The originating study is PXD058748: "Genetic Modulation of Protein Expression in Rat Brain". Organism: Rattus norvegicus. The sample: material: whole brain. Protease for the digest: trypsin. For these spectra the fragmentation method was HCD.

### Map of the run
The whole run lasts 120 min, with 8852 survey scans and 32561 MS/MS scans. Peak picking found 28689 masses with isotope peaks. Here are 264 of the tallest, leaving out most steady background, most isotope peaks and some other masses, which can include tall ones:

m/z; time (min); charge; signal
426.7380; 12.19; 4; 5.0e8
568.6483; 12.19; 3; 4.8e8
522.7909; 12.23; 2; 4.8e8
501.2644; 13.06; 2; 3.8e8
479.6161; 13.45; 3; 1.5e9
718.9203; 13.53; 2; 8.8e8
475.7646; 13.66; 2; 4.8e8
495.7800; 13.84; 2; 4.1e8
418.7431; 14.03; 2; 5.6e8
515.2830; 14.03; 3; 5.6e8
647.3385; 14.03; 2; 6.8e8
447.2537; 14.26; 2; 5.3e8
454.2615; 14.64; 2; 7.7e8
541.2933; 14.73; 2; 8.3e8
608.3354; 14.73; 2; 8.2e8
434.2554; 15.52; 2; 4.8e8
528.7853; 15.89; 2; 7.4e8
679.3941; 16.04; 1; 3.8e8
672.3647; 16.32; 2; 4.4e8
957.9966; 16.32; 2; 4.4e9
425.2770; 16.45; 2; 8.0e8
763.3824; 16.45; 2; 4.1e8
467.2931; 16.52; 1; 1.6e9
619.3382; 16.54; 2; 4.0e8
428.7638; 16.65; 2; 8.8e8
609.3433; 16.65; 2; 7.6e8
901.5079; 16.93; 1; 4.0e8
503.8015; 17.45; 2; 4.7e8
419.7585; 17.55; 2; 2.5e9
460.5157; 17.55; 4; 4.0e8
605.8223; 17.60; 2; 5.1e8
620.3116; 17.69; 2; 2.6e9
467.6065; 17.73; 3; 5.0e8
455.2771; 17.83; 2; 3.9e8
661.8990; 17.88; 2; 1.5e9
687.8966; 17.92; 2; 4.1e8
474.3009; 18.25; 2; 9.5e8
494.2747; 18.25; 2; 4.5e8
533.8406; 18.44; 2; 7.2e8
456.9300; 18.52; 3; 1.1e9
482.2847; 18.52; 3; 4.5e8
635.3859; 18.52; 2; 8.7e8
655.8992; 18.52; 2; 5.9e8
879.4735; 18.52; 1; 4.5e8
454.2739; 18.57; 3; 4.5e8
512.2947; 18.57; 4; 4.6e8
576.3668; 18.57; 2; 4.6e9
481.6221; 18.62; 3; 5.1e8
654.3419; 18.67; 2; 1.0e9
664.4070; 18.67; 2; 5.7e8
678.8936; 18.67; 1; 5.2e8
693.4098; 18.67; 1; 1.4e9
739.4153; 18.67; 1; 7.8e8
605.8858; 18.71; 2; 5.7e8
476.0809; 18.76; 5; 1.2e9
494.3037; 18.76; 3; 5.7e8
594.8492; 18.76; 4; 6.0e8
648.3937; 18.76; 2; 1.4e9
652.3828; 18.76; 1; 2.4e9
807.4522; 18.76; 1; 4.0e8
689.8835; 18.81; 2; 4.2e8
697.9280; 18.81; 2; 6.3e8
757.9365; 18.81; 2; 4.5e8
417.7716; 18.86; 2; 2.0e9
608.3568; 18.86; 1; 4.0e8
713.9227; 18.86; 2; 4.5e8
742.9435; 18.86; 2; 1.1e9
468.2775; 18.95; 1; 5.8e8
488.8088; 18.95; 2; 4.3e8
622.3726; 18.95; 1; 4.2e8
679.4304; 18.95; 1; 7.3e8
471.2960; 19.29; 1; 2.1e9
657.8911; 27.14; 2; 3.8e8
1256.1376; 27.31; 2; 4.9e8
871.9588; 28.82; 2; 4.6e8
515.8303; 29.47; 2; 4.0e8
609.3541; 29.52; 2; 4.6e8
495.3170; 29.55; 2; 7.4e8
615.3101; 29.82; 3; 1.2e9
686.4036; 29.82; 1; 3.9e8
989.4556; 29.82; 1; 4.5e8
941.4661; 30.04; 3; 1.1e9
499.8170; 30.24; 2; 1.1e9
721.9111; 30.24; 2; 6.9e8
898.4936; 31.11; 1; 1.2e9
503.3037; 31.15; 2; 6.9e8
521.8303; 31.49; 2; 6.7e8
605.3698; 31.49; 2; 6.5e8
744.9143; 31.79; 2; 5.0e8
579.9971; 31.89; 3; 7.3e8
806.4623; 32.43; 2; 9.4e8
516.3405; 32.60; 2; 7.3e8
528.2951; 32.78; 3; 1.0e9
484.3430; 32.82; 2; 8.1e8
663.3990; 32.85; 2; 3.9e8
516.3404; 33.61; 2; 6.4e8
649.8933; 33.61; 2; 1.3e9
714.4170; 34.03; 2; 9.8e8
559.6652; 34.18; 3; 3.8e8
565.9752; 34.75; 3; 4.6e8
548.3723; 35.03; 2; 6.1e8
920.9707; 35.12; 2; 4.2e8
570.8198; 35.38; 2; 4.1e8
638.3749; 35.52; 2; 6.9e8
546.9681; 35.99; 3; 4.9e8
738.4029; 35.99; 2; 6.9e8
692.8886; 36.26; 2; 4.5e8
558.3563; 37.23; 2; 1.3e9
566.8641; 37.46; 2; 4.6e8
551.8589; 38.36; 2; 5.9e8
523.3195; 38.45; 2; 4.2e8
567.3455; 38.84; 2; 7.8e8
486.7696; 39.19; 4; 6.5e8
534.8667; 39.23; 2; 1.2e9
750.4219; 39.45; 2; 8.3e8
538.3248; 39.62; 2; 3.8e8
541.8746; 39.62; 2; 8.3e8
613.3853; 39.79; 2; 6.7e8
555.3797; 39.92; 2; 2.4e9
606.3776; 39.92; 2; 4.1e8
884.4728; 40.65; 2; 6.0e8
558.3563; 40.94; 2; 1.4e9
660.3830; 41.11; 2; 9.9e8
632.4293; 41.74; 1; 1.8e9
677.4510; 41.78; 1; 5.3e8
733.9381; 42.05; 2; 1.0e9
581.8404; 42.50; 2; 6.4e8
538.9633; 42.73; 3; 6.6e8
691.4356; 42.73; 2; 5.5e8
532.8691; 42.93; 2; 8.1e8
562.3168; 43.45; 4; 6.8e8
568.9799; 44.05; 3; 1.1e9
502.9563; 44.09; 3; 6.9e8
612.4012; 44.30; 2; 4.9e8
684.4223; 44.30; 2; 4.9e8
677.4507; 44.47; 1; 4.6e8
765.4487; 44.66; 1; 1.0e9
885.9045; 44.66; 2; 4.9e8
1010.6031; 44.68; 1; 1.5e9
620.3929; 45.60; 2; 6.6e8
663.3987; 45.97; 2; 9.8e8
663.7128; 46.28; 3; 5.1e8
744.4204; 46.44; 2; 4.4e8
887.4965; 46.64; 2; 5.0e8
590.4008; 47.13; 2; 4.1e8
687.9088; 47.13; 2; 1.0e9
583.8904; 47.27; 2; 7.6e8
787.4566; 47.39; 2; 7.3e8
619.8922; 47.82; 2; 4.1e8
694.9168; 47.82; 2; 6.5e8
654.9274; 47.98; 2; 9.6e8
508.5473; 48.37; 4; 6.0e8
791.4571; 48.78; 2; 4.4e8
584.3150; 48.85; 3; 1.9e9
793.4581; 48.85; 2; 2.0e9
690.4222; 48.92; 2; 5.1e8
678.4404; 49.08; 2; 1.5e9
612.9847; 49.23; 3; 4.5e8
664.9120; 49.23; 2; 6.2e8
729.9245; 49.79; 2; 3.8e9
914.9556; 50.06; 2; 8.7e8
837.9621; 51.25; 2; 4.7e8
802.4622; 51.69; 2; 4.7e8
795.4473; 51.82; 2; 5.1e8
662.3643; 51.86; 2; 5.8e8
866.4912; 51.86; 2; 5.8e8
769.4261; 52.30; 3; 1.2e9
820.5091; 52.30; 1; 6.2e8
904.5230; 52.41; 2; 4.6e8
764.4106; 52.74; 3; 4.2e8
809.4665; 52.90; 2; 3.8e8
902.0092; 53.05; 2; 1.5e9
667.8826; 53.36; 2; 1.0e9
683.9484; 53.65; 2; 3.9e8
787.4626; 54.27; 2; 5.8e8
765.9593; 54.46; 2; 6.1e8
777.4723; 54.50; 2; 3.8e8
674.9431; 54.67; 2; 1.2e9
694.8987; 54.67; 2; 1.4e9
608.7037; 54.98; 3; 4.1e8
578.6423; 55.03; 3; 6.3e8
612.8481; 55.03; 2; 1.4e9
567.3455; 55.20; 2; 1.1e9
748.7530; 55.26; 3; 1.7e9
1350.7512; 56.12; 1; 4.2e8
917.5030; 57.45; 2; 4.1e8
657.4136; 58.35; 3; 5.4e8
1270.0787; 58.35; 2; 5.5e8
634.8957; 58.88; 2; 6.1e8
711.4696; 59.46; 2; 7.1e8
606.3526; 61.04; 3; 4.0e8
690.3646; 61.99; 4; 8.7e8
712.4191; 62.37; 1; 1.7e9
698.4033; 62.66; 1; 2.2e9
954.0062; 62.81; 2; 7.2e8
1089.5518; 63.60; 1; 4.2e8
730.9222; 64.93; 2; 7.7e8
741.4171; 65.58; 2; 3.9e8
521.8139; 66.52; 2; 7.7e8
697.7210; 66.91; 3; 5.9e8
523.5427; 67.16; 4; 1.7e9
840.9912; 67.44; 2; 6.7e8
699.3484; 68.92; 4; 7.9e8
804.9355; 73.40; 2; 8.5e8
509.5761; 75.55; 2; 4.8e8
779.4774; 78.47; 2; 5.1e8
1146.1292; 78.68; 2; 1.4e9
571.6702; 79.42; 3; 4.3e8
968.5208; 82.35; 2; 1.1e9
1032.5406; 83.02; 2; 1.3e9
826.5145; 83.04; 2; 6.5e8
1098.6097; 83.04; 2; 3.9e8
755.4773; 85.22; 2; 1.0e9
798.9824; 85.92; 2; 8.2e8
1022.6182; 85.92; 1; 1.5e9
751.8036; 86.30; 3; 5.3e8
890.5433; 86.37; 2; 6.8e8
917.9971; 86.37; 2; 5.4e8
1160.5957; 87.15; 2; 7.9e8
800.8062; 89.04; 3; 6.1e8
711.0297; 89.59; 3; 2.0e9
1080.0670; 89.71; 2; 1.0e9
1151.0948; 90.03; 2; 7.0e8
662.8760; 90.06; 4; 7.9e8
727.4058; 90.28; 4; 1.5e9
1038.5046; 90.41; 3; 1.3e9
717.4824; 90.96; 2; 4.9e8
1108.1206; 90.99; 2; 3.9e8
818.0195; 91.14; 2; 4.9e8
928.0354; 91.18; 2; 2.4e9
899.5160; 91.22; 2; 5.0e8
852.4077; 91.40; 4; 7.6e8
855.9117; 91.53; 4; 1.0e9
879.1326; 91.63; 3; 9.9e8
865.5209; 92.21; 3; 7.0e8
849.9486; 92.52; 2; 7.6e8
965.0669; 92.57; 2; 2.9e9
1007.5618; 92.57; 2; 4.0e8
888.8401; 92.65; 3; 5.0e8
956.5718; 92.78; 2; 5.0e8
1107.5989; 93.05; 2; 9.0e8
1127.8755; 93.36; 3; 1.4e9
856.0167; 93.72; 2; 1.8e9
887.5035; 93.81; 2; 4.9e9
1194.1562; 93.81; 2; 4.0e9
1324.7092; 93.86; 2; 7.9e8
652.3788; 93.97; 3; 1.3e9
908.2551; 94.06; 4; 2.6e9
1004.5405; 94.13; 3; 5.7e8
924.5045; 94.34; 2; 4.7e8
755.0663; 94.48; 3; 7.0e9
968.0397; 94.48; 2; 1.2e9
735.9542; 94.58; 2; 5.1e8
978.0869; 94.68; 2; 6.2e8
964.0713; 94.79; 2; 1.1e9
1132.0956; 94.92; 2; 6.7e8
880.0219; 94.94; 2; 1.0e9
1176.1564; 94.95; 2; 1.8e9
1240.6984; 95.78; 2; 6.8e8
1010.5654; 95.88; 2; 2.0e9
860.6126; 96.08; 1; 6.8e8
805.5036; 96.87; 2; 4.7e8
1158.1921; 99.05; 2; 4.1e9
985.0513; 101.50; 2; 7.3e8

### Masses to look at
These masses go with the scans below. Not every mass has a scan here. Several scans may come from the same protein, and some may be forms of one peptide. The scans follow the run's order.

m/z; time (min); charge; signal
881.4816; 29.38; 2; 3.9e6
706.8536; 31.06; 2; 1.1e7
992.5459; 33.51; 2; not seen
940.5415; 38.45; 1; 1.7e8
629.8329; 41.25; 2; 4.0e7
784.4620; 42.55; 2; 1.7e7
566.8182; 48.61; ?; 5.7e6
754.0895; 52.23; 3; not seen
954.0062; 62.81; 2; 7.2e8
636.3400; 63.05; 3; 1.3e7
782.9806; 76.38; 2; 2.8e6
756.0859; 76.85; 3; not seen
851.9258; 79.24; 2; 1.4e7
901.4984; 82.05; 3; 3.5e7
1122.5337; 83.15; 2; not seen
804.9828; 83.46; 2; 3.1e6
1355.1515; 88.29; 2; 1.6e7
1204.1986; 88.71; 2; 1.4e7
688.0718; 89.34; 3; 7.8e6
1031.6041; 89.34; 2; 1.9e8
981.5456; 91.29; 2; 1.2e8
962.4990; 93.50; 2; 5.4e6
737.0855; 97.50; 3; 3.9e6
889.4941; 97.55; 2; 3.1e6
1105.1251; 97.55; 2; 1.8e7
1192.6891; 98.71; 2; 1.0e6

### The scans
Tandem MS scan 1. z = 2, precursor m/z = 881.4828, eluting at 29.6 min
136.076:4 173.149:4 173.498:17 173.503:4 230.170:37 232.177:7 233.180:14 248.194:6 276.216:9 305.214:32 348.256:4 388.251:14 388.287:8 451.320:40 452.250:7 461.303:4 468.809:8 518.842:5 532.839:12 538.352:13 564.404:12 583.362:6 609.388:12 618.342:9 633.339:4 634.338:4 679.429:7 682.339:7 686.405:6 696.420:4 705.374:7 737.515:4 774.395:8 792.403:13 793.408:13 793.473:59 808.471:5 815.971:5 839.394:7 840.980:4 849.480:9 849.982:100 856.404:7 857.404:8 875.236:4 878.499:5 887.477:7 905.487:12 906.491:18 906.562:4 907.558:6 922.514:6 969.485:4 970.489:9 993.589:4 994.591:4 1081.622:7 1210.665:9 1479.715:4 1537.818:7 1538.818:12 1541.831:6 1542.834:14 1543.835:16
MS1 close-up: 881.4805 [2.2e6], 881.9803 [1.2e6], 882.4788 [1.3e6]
Annotation: y1 +K(tmtpro) at 451.320; y2 +S at 538.352; y3 +A at 609.388; y4 +S at 696.420; y5 +P at 793.473; y6 +L at 906.562; y7 +S at 993.589; b1 +(tmtpro)-M(ox) at 452.250; b3 +TE at 682.339; b5 +SS at 856.404; b6 +L at 969.485; b3-CH4SO at 618.342; b4-CH4SO at 705.374; b5-CH4SO at 792.403; b6-CH4SO at 905.487; p-CH4SO²⁺ at 849.480; cleaved tag at 305.214; b5-CH4SO isotope at 793.408; y7 isotope at 994.591
Peptide call: (tmtpro)-M(ox)TESSLPSASK(tmtpro), probability 99%
From: Myosin heavy chain 11 (Myh11, A0A8I5ZNN9)

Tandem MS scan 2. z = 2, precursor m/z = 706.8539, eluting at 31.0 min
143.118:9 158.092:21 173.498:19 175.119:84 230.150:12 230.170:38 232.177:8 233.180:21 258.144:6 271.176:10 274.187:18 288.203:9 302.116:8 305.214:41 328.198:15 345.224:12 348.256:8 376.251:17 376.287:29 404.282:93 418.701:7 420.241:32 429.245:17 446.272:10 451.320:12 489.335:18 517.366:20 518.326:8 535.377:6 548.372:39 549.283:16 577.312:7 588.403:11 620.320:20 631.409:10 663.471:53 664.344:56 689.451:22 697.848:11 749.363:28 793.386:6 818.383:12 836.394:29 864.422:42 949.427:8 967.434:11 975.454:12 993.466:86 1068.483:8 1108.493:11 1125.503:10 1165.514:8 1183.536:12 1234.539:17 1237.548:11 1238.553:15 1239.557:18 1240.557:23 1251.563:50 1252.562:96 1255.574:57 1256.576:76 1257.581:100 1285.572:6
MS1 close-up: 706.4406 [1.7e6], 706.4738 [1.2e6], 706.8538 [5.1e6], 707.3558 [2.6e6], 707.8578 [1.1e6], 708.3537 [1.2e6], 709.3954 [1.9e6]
Annotation: y1 +R at 175.119; y2 +L at 288.203; y3 +G at 345.224; y4 +T at 446.272; y5 +M at 577.312; y6 +S at 664.344; y7 +E at 793.386; y8 +A at 864.422; y9 +E at 993.466; b1 +(tmtpro)-D at 420.241; b2 +E at 549.283; b3 +A at 620.320; b4 +E at 749.363; b5 +S at 836.394; b6 +M at 967.434; b7 +T at 1068.483; b8 +G at 1125.503; y1-NH3 at 158.092; y2-NH3 at 271.176; y3-NH3 at 328.198; y4-NH3 at 429.245; y9-H2O at 975.454; b5-H2O at 818.383; b6-H2O at 949.427; p-H2O²⁺ at 697.848; cleaved tag at 305.214
Peptide call: (tmtpro)-DEAESMTGLR, probability 99%
From: Myosin phosphatase Rho interacting protein (Mprip, A0A0G2JUR5)

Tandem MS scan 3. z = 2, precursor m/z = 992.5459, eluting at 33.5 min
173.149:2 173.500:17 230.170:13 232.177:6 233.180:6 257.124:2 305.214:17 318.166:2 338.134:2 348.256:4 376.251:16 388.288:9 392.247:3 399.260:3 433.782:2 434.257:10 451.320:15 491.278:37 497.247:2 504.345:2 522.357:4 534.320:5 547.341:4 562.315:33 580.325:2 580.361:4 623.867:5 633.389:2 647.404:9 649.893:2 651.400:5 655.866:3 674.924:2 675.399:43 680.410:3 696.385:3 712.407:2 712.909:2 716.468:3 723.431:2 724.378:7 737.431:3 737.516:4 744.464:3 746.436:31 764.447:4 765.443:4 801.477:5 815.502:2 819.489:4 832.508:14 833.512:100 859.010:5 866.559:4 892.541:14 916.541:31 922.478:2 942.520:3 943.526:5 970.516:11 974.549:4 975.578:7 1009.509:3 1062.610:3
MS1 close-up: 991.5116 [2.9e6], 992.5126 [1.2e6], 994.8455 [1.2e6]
Annotation: y1 +K(tmtpro) at 451.320; y2 +E at 580.361; y3 +A at 651.400; y4 +N at 765.443; y6 +PI at 975.578; y7 +S at 1062.610; b1 +(tmtpro)-S at 392.247; b3 +ST at 580.325; b5 +GS at 724.378; b7 +PT at 922.478; b8 +S at 1009.509; y3-H2O at 633.389; b3-H2O at 562.315; a5 at 696.385; cleaved tag at 305.214
Peptide call: (tmtpro)-SSTGSPTSPINAEK(tmtpro), probability 99%
From: Myosin light chain kinase, smooth muscle (Mylk, D3ZFU9)

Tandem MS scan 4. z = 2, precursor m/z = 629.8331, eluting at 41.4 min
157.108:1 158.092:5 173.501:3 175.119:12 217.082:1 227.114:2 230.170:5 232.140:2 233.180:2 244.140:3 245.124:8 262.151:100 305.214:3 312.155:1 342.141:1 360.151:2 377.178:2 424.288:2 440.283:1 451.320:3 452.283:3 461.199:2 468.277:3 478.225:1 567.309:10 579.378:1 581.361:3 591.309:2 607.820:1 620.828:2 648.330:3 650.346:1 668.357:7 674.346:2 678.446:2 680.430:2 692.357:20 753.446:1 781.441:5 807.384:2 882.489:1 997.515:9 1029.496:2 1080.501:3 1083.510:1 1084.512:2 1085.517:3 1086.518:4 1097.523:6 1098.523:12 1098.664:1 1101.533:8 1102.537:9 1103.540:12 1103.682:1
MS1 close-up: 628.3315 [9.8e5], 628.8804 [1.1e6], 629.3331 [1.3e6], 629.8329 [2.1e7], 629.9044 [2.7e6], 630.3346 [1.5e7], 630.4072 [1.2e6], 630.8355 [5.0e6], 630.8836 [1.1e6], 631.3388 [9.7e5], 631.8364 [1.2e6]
Annotation: y1 +R at 175.119; y2 +S at 262.151; y3 +D at 377.178; y4 +T at 478.225; y5 +L at 591.309; y6 +T at 692.357; y7 +D at 807.384; b1 +(tmtpro)-F at 452.283; b2 +D at 567.309; b3 +T at 668.357; b4 +L at 781.441; b5 +T at 882.489; b6 +D at 997.515; y1-H2O at 157.108; y1-NH3 at 158.092; y2-H2O at 244.140; y2-NH3 at 245.124; y3-NH3 at 360.151; y4-NH3 at 461.199; y6-H2O at 674.346; b3-H2O at 650.346; a1 at 424.288; a4 at 753.446; p-H2O²⁺ at 620.828; int(DT) at 217.082; cleaved tag at 305.214
Peptide call: (tmtpro)-FDTLTDSR, probability 99%
From: Guanylate cyclase soluble subunit beta-1 (Gucy1b1, P20595)

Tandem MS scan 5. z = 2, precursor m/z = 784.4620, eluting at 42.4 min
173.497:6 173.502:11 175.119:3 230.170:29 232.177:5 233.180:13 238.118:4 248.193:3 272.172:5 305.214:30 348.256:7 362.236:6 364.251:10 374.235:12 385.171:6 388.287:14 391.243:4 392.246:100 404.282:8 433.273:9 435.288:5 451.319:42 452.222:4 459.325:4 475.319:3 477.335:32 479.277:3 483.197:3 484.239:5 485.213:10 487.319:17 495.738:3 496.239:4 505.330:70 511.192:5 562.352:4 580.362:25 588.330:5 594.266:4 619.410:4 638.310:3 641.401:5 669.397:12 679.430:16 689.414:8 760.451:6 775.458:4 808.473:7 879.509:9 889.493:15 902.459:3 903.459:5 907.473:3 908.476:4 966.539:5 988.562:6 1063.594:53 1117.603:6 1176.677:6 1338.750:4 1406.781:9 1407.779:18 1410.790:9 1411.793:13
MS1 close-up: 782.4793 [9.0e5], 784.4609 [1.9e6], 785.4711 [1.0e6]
Annotation: y1 +K(tmtpro) at 451.319; y2 +E at 580.362; y3 +V at 679.430; y4 +E at 808.473; y5 +A at 879.509; y6 +S at 966.539; y7 +P at 1063.594; y8 +I at 1176.677; b1 +(tmtpro)-S at 392.246; b2 +I at 505.330; b4 +PS at 689.414; b5 +A at 760.451; b6 +E at 889.493; b7 +V at 988.562; b8 +E at 1117.603; y2-H2O at 562.352; b2-H2O at 487.319; a1 at 364.251; a2 at 477.335; p-H2O²⁺ at 775.458; int(PSAE) at 385.171; int(PSAEV) at 484.239; cleaved tag at 305.214
Peptide call: (tmtpro)-SIPSAEVEK(tmtpro), probability 99%
From: Sacsin (Sacs, D4A1D3)

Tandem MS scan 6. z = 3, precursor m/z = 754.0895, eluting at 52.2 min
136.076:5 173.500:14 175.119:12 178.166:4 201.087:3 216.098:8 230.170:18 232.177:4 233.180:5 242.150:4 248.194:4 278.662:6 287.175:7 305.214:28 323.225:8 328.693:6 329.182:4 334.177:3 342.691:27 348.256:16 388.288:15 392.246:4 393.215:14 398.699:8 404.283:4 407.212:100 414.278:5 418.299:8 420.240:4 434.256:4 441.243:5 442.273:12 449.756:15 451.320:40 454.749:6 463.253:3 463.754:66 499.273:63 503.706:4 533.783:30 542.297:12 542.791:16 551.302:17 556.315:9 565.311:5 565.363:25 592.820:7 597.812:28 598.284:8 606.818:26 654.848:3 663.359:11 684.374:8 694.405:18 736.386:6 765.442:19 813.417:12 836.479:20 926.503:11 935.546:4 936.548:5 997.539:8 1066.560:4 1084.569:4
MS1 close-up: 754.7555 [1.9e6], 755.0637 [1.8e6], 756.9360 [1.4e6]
Annotation: y1 +K(tmtpro) at 451.320; y2 +N at 565.363; y3 +E at 694.405; y4 +A at 765.442; y5 +A at 836.479; y6 +V at 935.546; b1 +(tmtpro)-H at 442.273; b2 +N at 556.315; b2²⁺ at 278.662; b3 +Q at 684.374; b3²⁺ at 342.691; b4 +E at 813.417; b4²⁺ at 407.212; b5 +L at 926.503; b5²⁺ at 463.754; b6 +A at 997.539; b6²⁺ at 499.273; b7 +S at 1084.569; b7²⁺ at 542.791; b8²⁺ +Q at 606.818; b9²⁺ +L at 663.359; b3-NH3²⁺ at 334.177; b4-NH3²⁺ at 398.699; b5-H2O²⁺ at 454.749; b7-H2O at 1066.560; b7-H2O²⁺ at 533.783; b8-H2O²⁺ at 597.812; b9-NH3²⁺ at 654.848; a1 at 414.278; int(AE) at 201.087; int(SQ) at 216.098; int(QL) at 242.150; int(SQL) at 329.182; cleaved tag at 305.214; y6 isotope at 936.548
Peptide call: (tmtpro)-HNQELASQLVAAENK(tmtpro), probability 99%
From: Centrosomal protein of 57 kDa (Cep57, B4F7A7)

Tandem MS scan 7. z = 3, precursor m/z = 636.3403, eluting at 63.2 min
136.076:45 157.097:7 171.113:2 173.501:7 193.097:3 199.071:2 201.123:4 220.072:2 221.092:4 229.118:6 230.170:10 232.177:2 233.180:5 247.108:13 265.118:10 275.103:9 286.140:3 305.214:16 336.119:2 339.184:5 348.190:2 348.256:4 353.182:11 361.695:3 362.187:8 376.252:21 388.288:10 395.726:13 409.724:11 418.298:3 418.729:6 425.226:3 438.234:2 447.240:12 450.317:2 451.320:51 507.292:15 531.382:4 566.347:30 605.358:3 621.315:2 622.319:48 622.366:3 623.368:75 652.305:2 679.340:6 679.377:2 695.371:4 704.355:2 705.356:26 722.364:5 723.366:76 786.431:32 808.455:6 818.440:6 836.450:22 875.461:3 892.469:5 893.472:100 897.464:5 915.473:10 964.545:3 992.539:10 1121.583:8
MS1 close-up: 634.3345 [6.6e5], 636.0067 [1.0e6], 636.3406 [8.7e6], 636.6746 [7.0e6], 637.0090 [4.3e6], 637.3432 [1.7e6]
Annotation: y1 +K(tmtpro) at 451.320; y2 +D at 566.347; y3 +G at 623.368; y4 +Y at 786.431; y5 +E at 915.473; b1 +(tmtpro)-A at 376.252; b2 +M at 507.292; b3 +D at 622.319; b4 +T at 723.366; b5 +L at 836.450; b6 +G at 893.472; b7 +V at 992.539; b8 +E at 1121.583; y3-H2O at 605.358; y5-H2O at 897.464; b4-H2O at 705.356; b5-H2O at 818.440; b6-H2O at 875.461; a1 at 348.256; a4 at 695.371; a5 at 808.455; a7 at 964.545; int(GV) at 157.097; int(LG) at 171.113; int(YG-CO) at 193.097; int(VE-CO) at 201.123; int(YG) at 221.092; int(VE) at 229.118; int(GVE) at 286.140; int(YGD) at 336.119; Y immonium at 136.076; cleaved tag at 305.214
Peptide call: (tmtpro)-AMDTLGVEYGDK(tmtpro), probability 99%
From: Guanine nucleotide-binding protein G(o) subunit alpha (Gnao1, P59215)

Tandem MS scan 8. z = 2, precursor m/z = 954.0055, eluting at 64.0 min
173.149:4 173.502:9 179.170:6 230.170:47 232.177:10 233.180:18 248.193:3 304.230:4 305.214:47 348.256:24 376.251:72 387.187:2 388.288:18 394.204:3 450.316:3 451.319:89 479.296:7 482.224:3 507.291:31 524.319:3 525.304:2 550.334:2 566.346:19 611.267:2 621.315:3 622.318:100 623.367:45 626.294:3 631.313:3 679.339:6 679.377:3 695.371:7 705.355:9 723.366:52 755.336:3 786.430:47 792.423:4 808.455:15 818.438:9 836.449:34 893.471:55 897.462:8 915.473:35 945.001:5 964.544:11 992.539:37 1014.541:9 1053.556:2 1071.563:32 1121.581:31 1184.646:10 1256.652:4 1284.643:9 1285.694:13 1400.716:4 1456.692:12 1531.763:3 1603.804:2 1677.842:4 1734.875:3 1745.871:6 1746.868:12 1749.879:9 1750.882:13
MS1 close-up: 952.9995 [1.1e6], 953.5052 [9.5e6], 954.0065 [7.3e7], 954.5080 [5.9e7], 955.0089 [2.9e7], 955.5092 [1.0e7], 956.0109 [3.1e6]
Same neutral mass as scan 7, in a different charge state. The peaks in common include scan 7's b6, b7, b8, y1, y2, y3, y4 and y5.
Annotation: y1 +K(tmtpro) at 451.319; y2 +D at 566.346; y3 +G at 623.367; y4 +Y at 786.430; y5 +E at 915.473; y6 +V at 1014.541; y7 +G at 1071.563; y8 +L at 1184.646; y9 +T at 1285.694; y10 +D at 1400.716; y11 +M at 1531.763; b1 +(tmtpro)-A at 376.251; b2 +M at 507.291; b3 +D at 622.318; b4 +T at 723.366; b5 +L at 836.449; b6 +G at 893.471; b7 +V at 992.539; b8 +E at 1121.581; b9 +Y at 1284.643; b11 +GD at 1456.692; y5-H2O at 897.462; y7-H2O at 1053.556; b4-H2O at 705.355; b5-H2O at 818.438; a1 at 348.256; a2 at 479.296; a4 at 695.371; a5 at 808.455; a7 at 964.544; a9 at 1256.652; p-H2O²⁺ at 945.001; int(DTLG) at 387.187; cleaved tag at 305.214
Peptide call: (tmtpro)-AMDTLGVEYGDK(tmtpro), probability 99%
From: Guanine nucleotide-binding protein G(o) subunit alpha (Gnao1, P59215)

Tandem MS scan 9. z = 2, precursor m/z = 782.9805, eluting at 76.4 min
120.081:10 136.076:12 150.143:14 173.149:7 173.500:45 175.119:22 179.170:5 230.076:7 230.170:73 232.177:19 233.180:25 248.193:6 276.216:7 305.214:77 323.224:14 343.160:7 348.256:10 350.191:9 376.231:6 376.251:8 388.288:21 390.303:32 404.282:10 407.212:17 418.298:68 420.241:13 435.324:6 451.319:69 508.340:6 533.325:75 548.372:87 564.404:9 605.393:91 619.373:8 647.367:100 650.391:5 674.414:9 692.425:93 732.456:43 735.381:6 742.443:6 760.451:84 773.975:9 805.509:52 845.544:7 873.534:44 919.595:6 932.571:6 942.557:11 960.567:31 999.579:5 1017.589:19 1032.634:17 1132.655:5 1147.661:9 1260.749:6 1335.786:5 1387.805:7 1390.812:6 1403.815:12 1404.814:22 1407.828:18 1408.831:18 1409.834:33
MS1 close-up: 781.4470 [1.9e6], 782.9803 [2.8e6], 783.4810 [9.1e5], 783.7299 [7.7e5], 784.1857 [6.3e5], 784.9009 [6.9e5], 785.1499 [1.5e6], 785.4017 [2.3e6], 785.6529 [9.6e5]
Annotation: y1 +K(tmtpro) at 451.319; y2 +P at 548.372; y3 +G at 605.393; y4 +S at 692.425; y5 +L at 805.509; y7 +NI at 1032.634; y8 +D at 1147.661; b1 +(tmtpro)-L at 418.298; b2 +D at 533.325; b3 +N at 647.367; b4 +I at 760.451; b5 +L at 873.534; b6 +S at 960.567; b7 +G at 1017.589; y4-H2O at 674.414; b4-H2O at 742.443; b6-H2O at 942.557; b7-H2O at 999.579; a1 at 390.303; a3 at 619.373; a4 at 732.456; a5 at 845.544; a6 at 932.571; p-H2O²⁺ at 773.975; int(DN) at 230.076; int(DNI) at 343.160; cleaved tag at 305.214
Peptide call: (tmtpro)-LDNILSGPK(tmtpro), probability 99%
From: DENN domain containing 4C (Dennd4c, A0ABK0L1E9)

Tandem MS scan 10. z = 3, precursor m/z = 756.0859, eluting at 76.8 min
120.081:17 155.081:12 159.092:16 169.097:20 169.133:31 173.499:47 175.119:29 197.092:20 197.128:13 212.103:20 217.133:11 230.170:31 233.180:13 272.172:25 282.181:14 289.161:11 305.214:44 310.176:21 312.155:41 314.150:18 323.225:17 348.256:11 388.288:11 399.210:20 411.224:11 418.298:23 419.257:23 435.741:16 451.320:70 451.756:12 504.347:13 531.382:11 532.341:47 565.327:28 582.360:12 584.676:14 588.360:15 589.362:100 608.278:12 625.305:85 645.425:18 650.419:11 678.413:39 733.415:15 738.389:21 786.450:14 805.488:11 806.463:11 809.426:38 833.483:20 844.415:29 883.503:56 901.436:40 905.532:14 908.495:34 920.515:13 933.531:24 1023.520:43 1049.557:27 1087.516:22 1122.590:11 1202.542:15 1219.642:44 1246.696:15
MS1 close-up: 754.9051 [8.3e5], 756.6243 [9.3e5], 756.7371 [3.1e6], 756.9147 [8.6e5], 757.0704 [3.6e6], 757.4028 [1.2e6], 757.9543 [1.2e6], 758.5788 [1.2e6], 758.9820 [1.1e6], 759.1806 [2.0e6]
Annotation: y1 +K(tmtpro) at 451.320; y2 +M at 582.360; y4 +GF at 786.450; y5 +P at 883.503; b1 +(tmtpro)-L at 418.298; b2 +L at 531.382; b3 +N at 645.425; b6 +SSN at 933.531; b9 +IAE at 1246.696; a6 at 905.532; F immonium at 120.081; cleaved tag at 305.214
Peptide call: (tmtpro)-LLNSSNIAEHPGFMK(tmtpro), probability 99%
From: CCR4-NOT transcription complex subunit 10 (Cnot10, Q5XIA4)
Probably co-isolated: (tmtpro)-GGIGPFSEPVDVAIPEHSR (3+, m/z 756.74): y1 at 175.119; y3 at 399.210; b2 at 419.257; b3 at 532.341; b4 at 589.362; y5 at 625.305; y6 at 738.389; y7 at 809.426; b6 at 833.483; y8 at 908.495; b7 at 920.515; y9 at 1023.520; b8 at 1049.557; y10 at 1122.590; y11 at 1219.642

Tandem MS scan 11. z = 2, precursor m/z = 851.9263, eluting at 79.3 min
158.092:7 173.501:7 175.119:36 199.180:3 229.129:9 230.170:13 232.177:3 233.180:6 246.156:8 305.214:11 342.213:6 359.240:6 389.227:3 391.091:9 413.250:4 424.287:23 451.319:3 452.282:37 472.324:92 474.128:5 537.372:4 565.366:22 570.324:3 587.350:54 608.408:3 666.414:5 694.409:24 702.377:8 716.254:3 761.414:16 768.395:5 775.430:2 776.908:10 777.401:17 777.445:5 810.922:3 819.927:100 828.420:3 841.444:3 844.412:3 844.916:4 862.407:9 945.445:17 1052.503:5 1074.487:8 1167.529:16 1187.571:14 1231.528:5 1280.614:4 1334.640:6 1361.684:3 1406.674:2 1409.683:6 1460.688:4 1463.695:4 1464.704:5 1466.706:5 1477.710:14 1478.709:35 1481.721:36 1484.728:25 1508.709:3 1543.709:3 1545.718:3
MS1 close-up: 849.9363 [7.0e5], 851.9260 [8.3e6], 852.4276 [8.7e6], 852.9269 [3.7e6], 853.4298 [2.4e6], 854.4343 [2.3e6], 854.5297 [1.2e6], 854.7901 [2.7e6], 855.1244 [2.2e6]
Annotation: y1 +R at 175.119; y2 +A at 246.156; y3 +L at 359.240; y4 +L at 472.324; y5 +D at 587.350; y6 +D at 702.377; y7 +C(cam) at 862.407; b1 +(tmtpro)-F at 452.282; b2 +L at 565.366; b3 +E at 694.409; b4 +M(ox) at 841.444; b7 +C(cam)DD at 1231.528; y1-NH3 at 158.092; y2-NH3 at 229.129; y3-NH3 at 342.213; y5-NH3 at 570.324; y8-CH4SO at 945.445; y9-CH4SO at 1074.487; y10-CH4SO at 1187.571; b4-CH4SO at 777.445; b6-CH4SO at 1052.503; b7-CH4SO at 1167.529; b8-CH4SO at 1280.614; a1 at 424.287; a2 at 537.372; a3 at 666.414; p-CH4SO²⁺ at 819.927; int(C(cam)DD) at 391.091; cleaved tag at 305.214
Peptide call: (tmtpro)-FLEM(ox)C(cam)DDLLAR, probability 99%
From: Heat shock 70 kDa protein 4 (Hspa4, O88600)

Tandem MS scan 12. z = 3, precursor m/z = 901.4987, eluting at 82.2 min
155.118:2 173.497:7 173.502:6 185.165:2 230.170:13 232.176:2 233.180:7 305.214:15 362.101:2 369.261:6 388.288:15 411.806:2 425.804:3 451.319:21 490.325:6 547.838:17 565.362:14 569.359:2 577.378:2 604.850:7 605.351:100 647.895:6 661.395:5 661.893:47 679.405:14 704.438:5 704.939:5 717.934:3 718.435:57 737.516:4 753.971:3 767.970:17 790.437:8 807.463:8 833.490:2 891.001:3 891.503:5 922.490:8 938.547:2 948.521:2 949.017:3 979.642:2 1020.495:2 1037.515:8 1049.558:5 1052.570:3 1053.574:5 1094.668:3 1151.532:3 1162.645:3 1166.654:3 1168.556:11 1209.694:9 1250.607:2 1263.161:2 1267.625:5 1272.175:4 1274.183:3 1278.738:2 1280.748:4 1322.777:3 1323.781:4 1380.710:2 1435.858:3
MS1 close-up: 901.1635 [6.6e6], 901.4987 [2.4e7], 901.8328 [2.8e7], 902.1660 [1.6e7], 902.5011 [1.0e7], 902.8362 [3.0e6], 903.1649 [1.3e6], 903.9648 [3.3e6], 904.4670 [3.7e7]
Annotation: y1 +K(tmtpro) at 451.319; y2 +N at 565.362; y3 +N at 679.405; y4 +Q at 807.463; y5 +D at 922.490; y6 +D at 1037.515; y7 +M at 1168.556; y8 +V at 1267.625; y9 +L at 1380.710; b1 +(tmtpro)-K(tmtpro) at 737.516; b1²⁺ at 369.261; b2²⁺ +L at 425.804; b3 +E at 979.642; b3²⁺ at 490.325; b4 +D at 1094.668; b4²⁺ at 547.838; b5 +D at 1209.694; b5²⁺ at 605.351; b6 +I at 1322.777; b6²⁺ at 661.893; b7 +L at 1435.858; b7²⁺ at 718.435; b8²⁺ +V at 767.970; b9²⁺ +M at 833.490; b10²⁺ +D at 891.001; b11²⁺ +D at 948.521; y3-H2O at 661.395; y4-NH3 at 790.437; y6-NH3 at 1020.495; y7-NH3 at 1151.532; y8-NH3 at 1250.607; int(MDD) at 362.101; cleaved tag at 305.214; b10²⁺ isotope at 891.503; b11²⁺ isotope at 949.017; b6 isotope at 1323.781
Peptide call: (tmtpro)-K(tmtpro)LEDDILVMDDQNNK(tmtpro), probability 99%
From: Myosin heavy chain 11 (Myh11, A0A8I5ZNN9)

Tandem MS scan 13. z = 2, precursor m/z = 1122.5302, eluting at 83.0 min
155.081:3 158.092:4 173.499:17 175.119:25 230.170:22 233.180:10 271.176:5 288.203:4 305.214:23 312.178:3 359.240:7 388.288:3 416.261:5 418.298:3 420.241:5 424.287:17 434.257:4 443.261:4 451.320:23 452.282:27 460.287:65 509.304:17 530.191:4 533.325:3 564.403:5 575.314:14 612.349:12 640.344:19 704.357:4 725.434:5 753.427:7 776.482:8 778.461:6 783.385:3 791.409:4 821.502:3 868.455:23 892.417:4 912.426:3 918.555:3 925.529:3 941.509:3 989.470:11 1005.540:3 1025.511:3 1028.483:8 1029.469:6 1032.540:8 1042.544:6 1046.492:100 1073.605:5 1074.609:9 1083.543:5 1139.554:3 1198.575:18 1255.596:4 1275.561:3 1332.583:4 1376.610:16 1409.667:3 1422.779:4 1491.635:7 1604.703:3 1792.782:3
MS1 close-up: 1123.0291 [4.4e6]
Annotation: y1 +R at 175.119; y2 +L at 288.203; y3 +A at 359.240; y4 +T at 460.287; y5 +D at 575.314; y6 +E at 704.357; y8 +GM at 892.417; y9 +P at 989.470; y10 +G at 1046.492; y12 +ND at 1275.561; y13 +T at 1376.610; y14 +D at 1491.635; y17 +GML at 1792.782; b1 +(tmtpro)-F at 452.282; b2 +G at 509.304; b3 +M at 640.344; b4 +L at 753.427; b5 +D at 868.455; b7 +TN at 1083.543; b8 +D at 1198.575; b9 +G at 1255.596; b11 +PG at 1409.667; y1-NH3 at 158.092; y2-NH3 at 271.176; y4-NH3 at 443.261; y10-H2O at 1028.483; y10-NH3 at 1029.469; a1 at 424.287; a3 at 612.349; a4 at 725.434; int(GP) at 155.081; int(PGMED) at 530.191; cleaved tag at 305.214
Peptide call: (tmtpro)-FGMLDTNDGPGMEDTALR, probability 99%
From: Myosin phosphatase Rho interacting protein (Mprip, A0A0G2JUR5)

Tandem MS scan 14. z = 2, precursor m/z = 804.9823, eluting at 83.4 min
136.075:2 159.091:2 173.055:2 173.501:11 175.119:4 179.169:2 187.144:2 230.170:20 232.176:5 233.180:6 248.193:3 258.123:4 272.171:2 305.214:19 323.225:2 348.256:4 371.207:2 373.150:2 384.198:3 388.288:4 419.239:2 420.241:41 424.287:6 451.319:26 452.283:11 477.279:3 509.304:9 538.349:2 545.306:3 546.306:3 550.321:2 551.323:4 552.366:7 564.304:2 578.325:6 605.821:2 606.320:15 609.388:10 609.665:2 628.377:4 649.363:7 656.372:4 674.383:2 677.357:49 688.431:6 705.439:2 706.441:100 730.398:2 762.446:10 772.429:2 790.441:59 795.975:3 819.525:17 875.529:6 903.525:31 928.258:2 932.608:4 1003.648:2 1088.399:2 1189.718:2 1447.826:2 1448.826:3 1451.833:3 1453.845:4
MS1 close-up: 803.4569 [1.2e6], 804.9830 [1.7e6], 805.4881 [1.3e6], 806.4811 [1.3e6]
Annotation: y1 +K(tmtpro) at 451.319; y2 +T at 552.366; y3 +G at 609.388; y4 +P at 706.441; y5 +L at 819.525; y6 +L at 932.608; y7 +A at 1003.648; y8 +W at 1189.718; b1 +(tmtpro)-D at 420.241; b2 +W at 606.320; b3 +A at 677.357; b4 +L at 790.441; b5 +L at 903.525; y4-H2O at 688.431; b4-H2O at 772.429; a2 at 578.325; a3 at 649.363; a4 at 762.446; a5 at 875.529; p-H2O²⁺ at 795.975; int(WA) at 258.123; int(WAL) at 371.207; W immonium at 159.091; cleaved tag at 305.214
Peptide call: (tmtpro)-DWALLPGTK(tmtpro), probability 99%
From: Sacsin (Sacs, D4A1D3)

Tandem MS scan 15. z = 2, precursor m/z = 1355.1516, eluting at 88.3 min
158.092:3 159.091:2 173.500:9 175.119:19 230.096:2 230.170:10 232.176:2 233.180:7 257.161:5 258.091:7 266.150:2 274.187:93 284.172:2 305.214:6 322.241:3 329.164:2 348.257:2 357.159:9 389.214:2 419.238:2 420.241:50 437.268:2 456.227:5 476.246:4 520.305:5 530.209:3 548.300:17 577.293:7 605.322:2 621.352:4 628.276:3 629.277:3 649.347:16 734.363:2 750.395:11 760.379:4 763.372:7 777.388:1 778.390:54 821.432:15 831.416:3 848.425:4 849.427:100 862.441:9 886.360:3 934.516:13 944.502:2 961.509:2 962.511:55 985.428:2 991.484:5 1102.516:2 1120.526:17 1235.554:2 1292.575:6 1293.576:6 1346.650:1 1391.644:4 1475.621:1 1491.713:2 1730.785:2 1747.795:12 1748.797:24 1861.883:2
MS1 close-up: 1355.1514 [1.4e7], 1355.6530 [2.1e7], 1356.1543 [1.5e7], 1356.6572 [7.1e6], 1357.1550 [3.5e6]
Annotation: y1 +R at 175.119; y2 +V at 274.187; y3 +D at 389.214; y4 +S at 476.246; y5 +T at 577.293; y6 +W at 763.372; y7 +V at 862.441; y8 +E at 991.484; y9 +E at 1120.526; y10 +D at 1235.554; y11 +G at 1292.575; y12 +V at 1391.644; y15 +PC(cam)V at 1747.795; b1 +(tmtpro)-D at 420.241; b2 +Q at 548.300; b3 +T at 649.347; b4 +E at 778.390; b5 +A at 849.427; b6 +I at 962.511; y1-NH3 at 158.092; y2-NH3 at 257.161; y9-H2O at 1102.516; b4-H2O at 760.379; b5-H2O at 831.416; b6-H2O at 944.502; a2 at 520.305; a3 at 621.352; a4 at 750.395; a5 at 821.432; a6 at 934.516; p-NH3²⁺ at 1346.650; int(PC(cam)-CO) at 230.096; int(PC(cam)) at 258.091; int(PC(cam)V) at 357.159; int(PC(cam)VV) at 456.227; int(PC(cam)VVGD) at 628.276; W immonium at 159.091; cleaved tag at 305.214; y11 isotope at 1293.576; y15 isotope at 1748.797
Peptide call: (tmtpro)-DQTEAIPC(cam)VVGDEEVWTSDVR, probability 99%
From: Delta-1-pyrroline-5-carboxylate dehydrogenase, mitochondrial (Aldh4a1, P0C2X9)

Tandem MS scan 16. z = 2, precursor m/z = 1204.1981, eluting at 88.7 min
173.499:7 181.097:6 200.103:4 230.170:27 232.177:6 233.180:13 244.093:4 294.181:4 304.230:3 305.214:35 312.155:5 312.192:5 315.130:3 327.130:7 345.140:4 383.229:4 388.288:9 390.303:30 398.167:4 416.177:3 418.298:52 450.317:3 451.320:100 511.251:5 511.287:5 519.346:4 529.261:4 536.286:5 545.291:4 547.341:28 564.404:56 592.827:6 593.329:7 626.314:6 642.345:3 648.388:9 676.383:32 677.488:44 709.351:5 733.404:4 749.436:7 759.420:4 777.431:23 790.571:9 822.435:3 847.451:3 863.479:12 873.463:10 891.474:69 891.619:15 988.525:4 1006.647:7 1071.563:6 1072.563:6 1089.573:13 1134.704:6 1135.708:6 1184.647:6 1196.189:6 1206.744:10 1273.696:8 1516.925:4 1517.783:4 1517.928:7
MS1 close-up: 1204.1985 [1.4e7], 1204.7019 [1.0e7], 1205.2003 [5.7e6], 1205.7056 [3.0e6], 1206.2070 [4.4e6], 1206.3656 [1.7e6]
Annotation: y1 +K(tmtpro) at 451.320; y2 +I at 564.404; y3 +I at 677.488; y4 +I at 790.571; y5 +T at 891.619; y6 +D at 1006.647; y7 +Q at 1134.704; y11 at 1516.925; b1 +(tmtpro)-I at 418.298; b2 +E at 547.341; b3 +E at 676.383; b4 +T at 777.431; b5 +N at 891.474; b6 +P at 988.525; b7 +T at 1089.573; b9 +LA at 1273.696; b4-H2O at 759.420; b5-H2O at 873.463; b7-H2O at 1071.563; b8-H2O at 1184.647; a1 at 390.303; a2 at 519.346; a3 at 648.388; a4 at 749.436; a5 at 863.479; int(AQ) at 200.103; int(QD) at 244.093; int(PTL-H2O) at 294.181; int(PTL) at 312.192; int(AQD) at 315.130; int(ETN-H2O) at 327.130; int(ETN) at 345.140; int(PTLA) at 383.229; int(AQDT) at 416.177; int(PTLAQ) at 511.287; int(PTLAQD) at 626.314; cleaved tag at 305.214; b7-H2O isotope at 1072.563; y7 isotope at 1135.708; y11 isotope at 1517.928
Peptide call: (tmtpro)-IEETNPTLAQDTIIIK(tmtpro), probability 99%
From: Sacsin (Sacs, D4A1D3)

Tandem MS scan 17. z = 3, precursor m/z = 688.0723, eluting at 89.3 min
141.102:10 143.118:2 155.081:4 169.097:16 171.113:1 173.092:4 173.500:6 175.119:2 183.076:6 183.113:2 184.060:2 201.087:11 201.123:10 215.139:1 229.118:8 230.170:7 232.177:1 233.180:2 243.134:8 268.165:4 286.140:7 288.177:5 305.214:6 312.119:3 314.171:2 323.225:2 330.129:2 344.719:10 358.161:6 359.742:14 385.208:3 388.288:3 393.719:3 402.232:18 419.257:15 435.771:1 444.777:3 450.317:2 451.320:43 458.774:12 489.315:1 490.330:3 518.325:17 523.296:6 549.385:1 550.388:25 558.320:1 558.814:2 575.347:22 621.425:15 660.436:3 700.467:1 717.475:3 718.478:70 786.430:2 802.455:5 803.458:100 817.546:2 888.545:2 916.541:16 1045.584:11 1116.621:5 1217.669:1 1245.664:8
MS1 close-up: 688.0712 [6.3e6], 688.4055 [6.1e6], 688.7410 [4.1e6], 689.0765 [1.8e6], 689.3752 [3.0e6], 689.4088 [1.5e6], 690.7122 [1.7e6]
Annotation: y1 +K(tmtpro) at 451.320; y2 +V at 550.388; y3 +A at 621.425; y4 +P at 718.478; y4²⁺ at 359.742; y5 +V at 817.546; b1 +(tmtpro)-N at 419.257; b2 +V at 518.325; b3 +G at 575.347; b5 +LD at 803.458; b6 +I at 916.541; b7 +E at 1045.584; b8 +A at 1116.621; b9 +E at 1245.664; y4-H2O at 700.467; b3-NH3 at 558.320; b5-NH3 at 786.430; a2 at 490.330; a6 at 888.545; a9 at 1217.669; int(PA-CO) at 141.102; int(GL-CO) at 143.118; int(PA) at 169.097; int(GL) at 171.113; int(EA-CO) at 173.092; int(EA-H2O) at 183.076; int(EA) at 201.087; int(LD-CO) at 201.123; int(IE-CO) at 215.139; int(LD) at 229.118; int(IE) at 243.134; int(VPA) at 268.165; int(GLD) at 286.140; int(EAE-H2O) at 312.119; int(IEA) at 314.171; int(EAE) at 330.129; int(DIE) at 358.161; int(VGLD) at 385.208; cleaved tag at 305.214
Peptide call: (tmtpro)-NVGLDIEAEVPAVK(tmtpro), probability 99%
From: T-complex protein 1 subunit theta (Cct8, D4ACB8)

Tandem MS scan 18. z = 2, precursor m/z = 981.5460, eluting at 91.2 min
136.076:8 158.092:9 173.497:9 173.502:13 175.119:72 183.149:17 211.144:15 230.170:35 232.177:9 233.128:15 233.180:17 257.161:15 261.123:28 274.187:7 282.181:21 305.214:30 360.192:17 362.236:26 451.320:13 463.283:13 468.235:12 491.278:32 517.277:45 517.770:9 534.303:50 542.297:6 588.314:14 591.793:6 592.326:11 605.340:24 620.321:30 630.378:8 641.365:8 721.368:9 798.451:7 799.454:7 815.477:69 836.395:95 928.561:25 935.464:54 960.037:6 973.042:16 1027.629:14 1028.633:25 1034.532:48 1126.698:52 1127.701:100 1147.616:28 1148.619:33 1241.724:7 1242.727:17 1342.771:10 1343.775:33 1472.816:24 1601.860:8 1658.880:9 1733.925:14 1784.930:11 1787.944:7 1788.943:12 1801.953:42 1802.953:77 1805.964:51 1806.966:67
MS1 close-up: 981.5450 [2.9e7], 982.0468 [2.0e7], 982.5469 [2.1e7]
Annotation: y1 +R at 175.119; y2 +V at 274.187; y4 +PY at 534.303; y5 +A at 605.340; y7 +PL at 815.477; y8 +L at 928.561; y9 +V at 1027.629; y10 +V at 1126.698; y11 +D at 1241.724; y12 +T at 1342.771; b1 +(tmtpro)-G at 362.236; b2 +E at 491.278; b3 +E at 620.321; b4 +T at 721.368; b5 +D at 836.395; b6 +V at 935.464; b7 +V at 1034.532; b8 +L at 1147.616; y1-NH3 at 158.092; y2-NH3 at 257.161; y4-NH3 at 517.277; y5-NH3 at 588.314; y7-NH3 at 798.451; a2 at 463.283; a3 at 592.326; p-NH3²⁺ at 973.042; int(LP-CO) at 183.149; int(LP) at 211.144; int(PY-CO) at 233.128; int(PY) at 261.123; int(PLA) at 282.181; int(PYV) at 360.192; int(PLAPY) at 542.297; int(PLAPYV) at 641.365; Y immonium at 136.076; cleaved tag at 305.214; y7-NH3 isotope at 799.454; b8 isotope at 1148.619
Peptide call: (tmtpro)-GEETDVVLPLAPYVR, probability 99%
From: Neural cell adhesion molecule L1-like protein (Chl1, M0RC17)

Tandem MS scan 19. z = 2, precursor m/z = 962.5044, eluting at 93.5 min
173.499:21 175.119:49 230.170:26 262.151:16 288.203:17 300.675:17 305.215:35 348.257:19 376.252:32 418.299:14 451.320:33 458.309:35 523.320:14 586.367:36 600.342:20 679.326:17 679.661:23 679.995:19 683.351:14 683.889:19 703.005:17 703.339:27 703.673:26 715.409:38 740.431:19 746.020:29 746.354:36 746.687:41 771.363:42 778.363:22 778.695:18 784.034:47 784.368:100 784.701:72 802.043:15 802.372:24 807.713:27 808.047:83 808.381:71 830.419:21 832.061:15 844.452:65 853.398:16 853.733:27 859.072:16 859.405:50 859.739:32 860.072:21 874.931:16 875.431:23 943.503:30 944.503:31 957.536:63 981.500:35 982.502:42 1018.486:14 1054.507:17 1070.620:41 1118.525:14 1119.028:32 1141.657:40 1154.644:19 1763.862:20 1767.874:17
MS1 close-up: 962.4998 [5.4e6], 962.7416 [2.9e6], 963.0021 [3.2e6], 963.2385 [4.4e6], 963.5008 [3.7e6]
Annotation: y1 +R at 175.119; y2 +S at 262.151; y7 at 771.363; y9 +PL at 981.500; b1 +(tmtpro)-A at 376.252; b2 +F at 523.320; b3 +C(cam) at 683.351; b4 +F at 830.419; b5 +L at 943.503; a1 at 348.257; cleaved tag at 305.215; b5 isotope at 944.503; y9 isotope at 982.502
Peptide call: (tmtpro)-AFC(cam)FLPLPPGEESR, probability 90%
From: Sacsin (Sacs, D4A1D3)

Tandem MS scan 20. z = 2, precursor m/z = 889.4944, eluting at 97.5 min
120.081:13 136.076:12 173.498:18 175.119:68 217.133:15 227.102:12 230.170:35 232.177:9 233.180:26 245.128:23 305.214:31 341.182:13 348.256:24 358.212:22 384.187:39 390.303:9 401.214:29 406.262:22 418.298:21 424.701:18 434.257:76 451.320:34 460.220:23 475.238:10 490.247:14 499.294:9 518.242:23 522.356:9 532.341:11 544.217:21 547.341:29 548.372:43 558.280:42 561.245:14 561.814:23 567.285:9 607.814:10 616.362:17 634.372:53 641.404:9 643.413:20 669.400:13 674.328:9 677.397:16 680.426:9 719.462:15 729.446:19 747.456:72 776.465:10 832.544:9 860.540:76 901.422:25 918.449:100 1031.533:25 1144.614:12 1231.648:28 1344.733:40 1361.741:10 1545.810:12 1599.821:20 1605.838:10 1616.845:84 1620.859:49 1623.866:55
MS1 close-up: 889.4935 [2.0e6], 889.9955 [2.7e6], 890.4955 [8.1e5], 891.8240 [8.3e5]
Annotation: y1 +R at 175.119; y3 +PE at 401.214; y4 +C(cam) at 561.245; y5 +L at 674.328; y7 +PF at 918.449; y8 +I at 1031.533; y9 +L at 1144.614; y10 +S at 1231.648; y11 +L at 1344.733; b1 +(tmtpro)-E at 434.257; b2 +L at 547.341; b3 +S at 634.372; b4 +L at 747.456; b5 +I at 860.540; y3-NH3 at 384.187; y4-NH3 at 544.217; y7-NH3 at 901.422; y10-NH3²⁺ at 607.814; b3-H2O at 616.362; b4-H2O at 729.446; a1 at 406.262; a4 at 719.462; a5 at 832.544; int(PF-CO) at 217.133; int(PE) at 227.102; int(PF) at 245.128; int(IPF) at 358.212; int(PFLC(cam)) at 518.242; F immonium at 120.081; cleaved tag at 305.214
Peptide call: (tmtpro)-ELSLIPFLC(cam)PER, probability 99%
From: Sacsin (Sacs, D4A1D3)

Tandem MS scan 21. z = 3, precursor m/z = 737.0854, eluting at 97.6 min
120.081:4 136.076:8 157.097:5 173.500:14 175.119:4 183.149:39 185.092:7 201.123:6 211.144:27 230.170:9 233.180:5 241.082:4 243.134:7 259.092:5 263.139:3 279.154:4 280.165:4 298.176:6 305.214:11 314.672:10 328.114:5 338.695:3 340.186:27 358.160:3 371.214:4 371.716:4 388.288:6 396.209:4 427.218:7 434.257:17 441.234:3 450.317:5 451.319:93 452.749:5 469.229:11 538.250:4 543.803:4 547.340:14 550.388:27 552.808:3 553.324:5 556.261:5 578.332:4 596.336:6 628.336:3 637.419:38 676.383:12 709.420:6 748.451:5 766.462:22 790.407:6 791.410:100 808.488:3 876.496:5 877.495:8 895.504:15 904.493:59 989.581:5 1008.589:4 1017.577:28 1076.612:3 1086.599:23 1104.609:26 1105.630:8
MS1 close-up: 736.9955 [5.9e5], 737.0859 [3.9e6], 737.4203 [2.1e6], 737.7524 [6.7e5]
Annotation: y1 +K(tmtpro) at 451.319; y2 +V at 550.388; y3 +S at 637.419; y4 +E at 766.462; y5 +E at 895.504; y6 +L at 1008.589; y7²⁺ +P at 553.324; b1 +(tmtpro)-E at 434.257; b2 +L at 547.340; b3 +E at 676.383; b4 +D at 791.410; b5 +L at 904.493; b6 +L at 1017.577; b7 +S at 1104.609; y4-H2O at 748.451; y5-H2O at 877.495; b7-H2O at 1086.599; a5 at 876.496; a6 at 989.581; a7 at 1076.612; int(SP-CO) at 157.097; int(PL-CO) at 183.149; int(SP) at 185.092; int(LS) at 201.123; int(PL) at 211.144; int(EE-H2O) at 241.082; int(LE) at 243.134; int(EE) at 259.092; int(LSP-H2O) at 280.165; int(LSP) at 298.176; int(PLE) at 340.186; int(LED) at 358.160; int(SPLE) at 427.218; int(PLEE) at 469.229; int(PLEES) at 556.261; cleaved tag at 305.214
Peptide call: (tmtpro)-ELEDLLSPLEESVK(tmtpro), probability 99%
From: Nuclear pore glycoprotein p62 (Nup62, P17955)

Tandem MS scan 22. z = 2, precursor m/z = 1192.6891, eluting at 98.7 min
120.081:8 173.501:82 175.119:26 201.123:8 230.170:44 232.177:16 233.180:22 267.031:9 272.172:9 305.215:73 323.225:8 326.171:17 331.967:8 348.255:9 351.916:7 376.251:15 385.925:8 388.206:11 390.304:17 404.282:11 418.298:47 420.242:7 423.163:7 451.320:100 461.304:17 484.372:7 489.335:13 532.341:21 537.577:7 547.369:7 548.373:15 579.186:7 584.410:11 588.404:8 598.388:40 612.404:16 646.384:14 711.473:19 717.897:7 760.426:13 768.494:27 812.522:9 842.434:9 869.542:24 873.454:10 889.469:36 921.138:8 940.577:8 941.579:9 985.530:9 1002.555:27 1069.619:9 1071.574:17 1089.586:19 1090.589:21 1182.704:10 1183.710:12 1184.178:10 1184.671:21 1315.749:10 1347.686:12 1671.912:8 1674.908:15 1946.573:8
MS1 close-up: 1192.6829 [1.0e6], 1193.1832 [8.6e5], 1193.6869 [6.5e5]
Annotation: y1 +K(tmtpro) at 451.320; y2 +F at 598.388; y3 +L at 711.473; y4 +G at 768.494; y5 +T at 869.542; y6 +A at 940.577; y7 +E at 1069.619; y8 +L at 1182.704; b1 +(tmtpro)-L at 418.298; b2 +N at 532.341; b3 +N at 646.384; b4 +N at 760.426; b5 +E at 889.469; b6 +I at 1002.555; b7 +S at 1089.586; b9 +IL at 1315.749; b6-NH3 at 985.530; b7-H2O at 1071.574; a1 at 390.304; p-NH3²⁺ at 1184.178; int(IS) at 201.123; F immonium at 120.081; cleaved tag at 305.215; y6 isotope at 941.579; b7 isotope at 1090.589; y8 isotope at 1183.710; p-NH3²⁺ isotope at 1184.671
Peptide call: (tmtpro)-LNNNEISILEATGLFK(tmtpro), probability 99%
From: Slit homolog 1 protein (Slit1, O88279)

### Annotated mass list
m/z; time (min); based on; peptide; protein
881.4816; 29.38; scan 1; (tmtpro)-M(ox)TESSLPSASK(tmtpro); Myh11
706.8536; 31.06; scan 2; (tmtpro)-DEAESMTGLR; Mprip
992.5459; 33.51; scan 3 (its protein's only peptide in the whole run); (tmtpro)-SSTGSPTSPINAEK(tmtpro); Mylk (rests on one peptide)
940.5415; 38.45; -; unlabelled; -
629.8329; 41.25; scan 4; (tmtpro)-FDTLTDSR; Gucy1b1
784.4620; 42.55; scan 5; (tmtpro)-SIPSAEVEK(tmtpro); Sacs
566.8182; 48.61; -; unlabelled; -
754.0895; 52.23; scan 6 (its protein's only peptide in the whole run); (tmtpro)-HNQELASQLVAAENK(tmtpro); Cep57 (rests on one peptide)
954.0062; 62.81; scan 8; (tmtpro)-AMDTLGVEYGDK(tmtpro); Gnao1
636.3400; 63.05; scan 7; (tmtpro)-AMDTLGVEYGDK(tmtpro); Gnao1
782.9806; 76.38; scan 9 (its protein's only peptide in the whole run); (tmtpro)-LDNILSGPK(tmtpro); Dennd4c (rests on one peptide)
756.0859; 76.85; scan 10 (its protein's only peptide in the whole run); (tmtpro)-LLNSSNIAEHPGFMK(tmtpro); Cnot10 (rests on one peptide)
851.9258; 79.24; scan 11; (tmtpro)-FLEM(ox)C(cam)DDLLAR; Hspa4
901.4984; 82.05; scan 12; (tmtpro)-K(tmtpro)LEDDILVMDDQNNK(tmtpro); Myh11
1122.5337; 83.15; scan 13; (tmtpro)-FGMLDTNDGPGMEDTALR; Mprip
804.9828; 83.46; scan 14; (tmtpro)-DWALLPGTK(tmtpro); Sacs
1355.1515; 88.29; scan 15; (tmtpro)-DQTEAIPC(cam)VVGDEEVWTSDVR; Aldh4a1
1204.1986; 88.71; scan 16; (tmtpro)-IEETNPTLAQDTIIIK(tmtpro); Sacs
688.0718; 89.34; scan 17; (tmtpro)-NVGLDIEAEVPAVK(tmtpro); Cct8
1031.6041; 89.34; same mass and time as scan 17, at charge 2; (tmtpro)-NVGLDIEAEVPAVK(tmtpro); Cct8
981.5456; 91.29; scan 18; (tmtpro)-GEETDVVLPLAPYVR; Chl1
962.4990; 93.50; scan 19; (tmtpro)-AFC(cam)FLPLPPGEESR; Sacs
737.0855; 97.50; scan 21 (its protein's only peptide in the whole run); (tmtpro)-ELEDLLSPLEESVK(tmtpro); Nup62 (rests on one peptide)
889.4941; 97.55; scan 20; (tmtpro)-ELSLIPFLC(cam)PER; Sacs
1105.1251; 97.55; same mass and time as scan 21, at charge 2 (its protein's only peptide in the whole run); (tmtpro)-ELEDLLSPLEESVK(tmtpro); Nup62 (rests on one peptide)
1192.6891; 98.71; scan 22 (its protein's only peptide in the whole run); (tmtpro)-LNNNEISILEATGLFK(tmtpro); Slit1 (rests on one peptide)

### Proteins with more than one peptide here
- Scans 1 and 12: 2 peptides of Myosin heavy chain 11 (Myh11, A0A8I5ZNN9). These scans cover residues 641-651 and 989-1003 of its 1980 residues.
- Scans 2 and 13: 2 peptides of Myosin phosphatase Rho interacting protein (Mprip, A0A0G2JUR5). These scans cover residues 717-734 and 2061-2070 of its 2428 residues.
- Scans 5, 14, 16, 19 and 20: 5 peptides of Sacsin (Sacs, D4A1D3). These scans cover residues 442-455, 1710-1725, 3287-3295, 3445-3453 and 3657-3668 of its 4590 residues.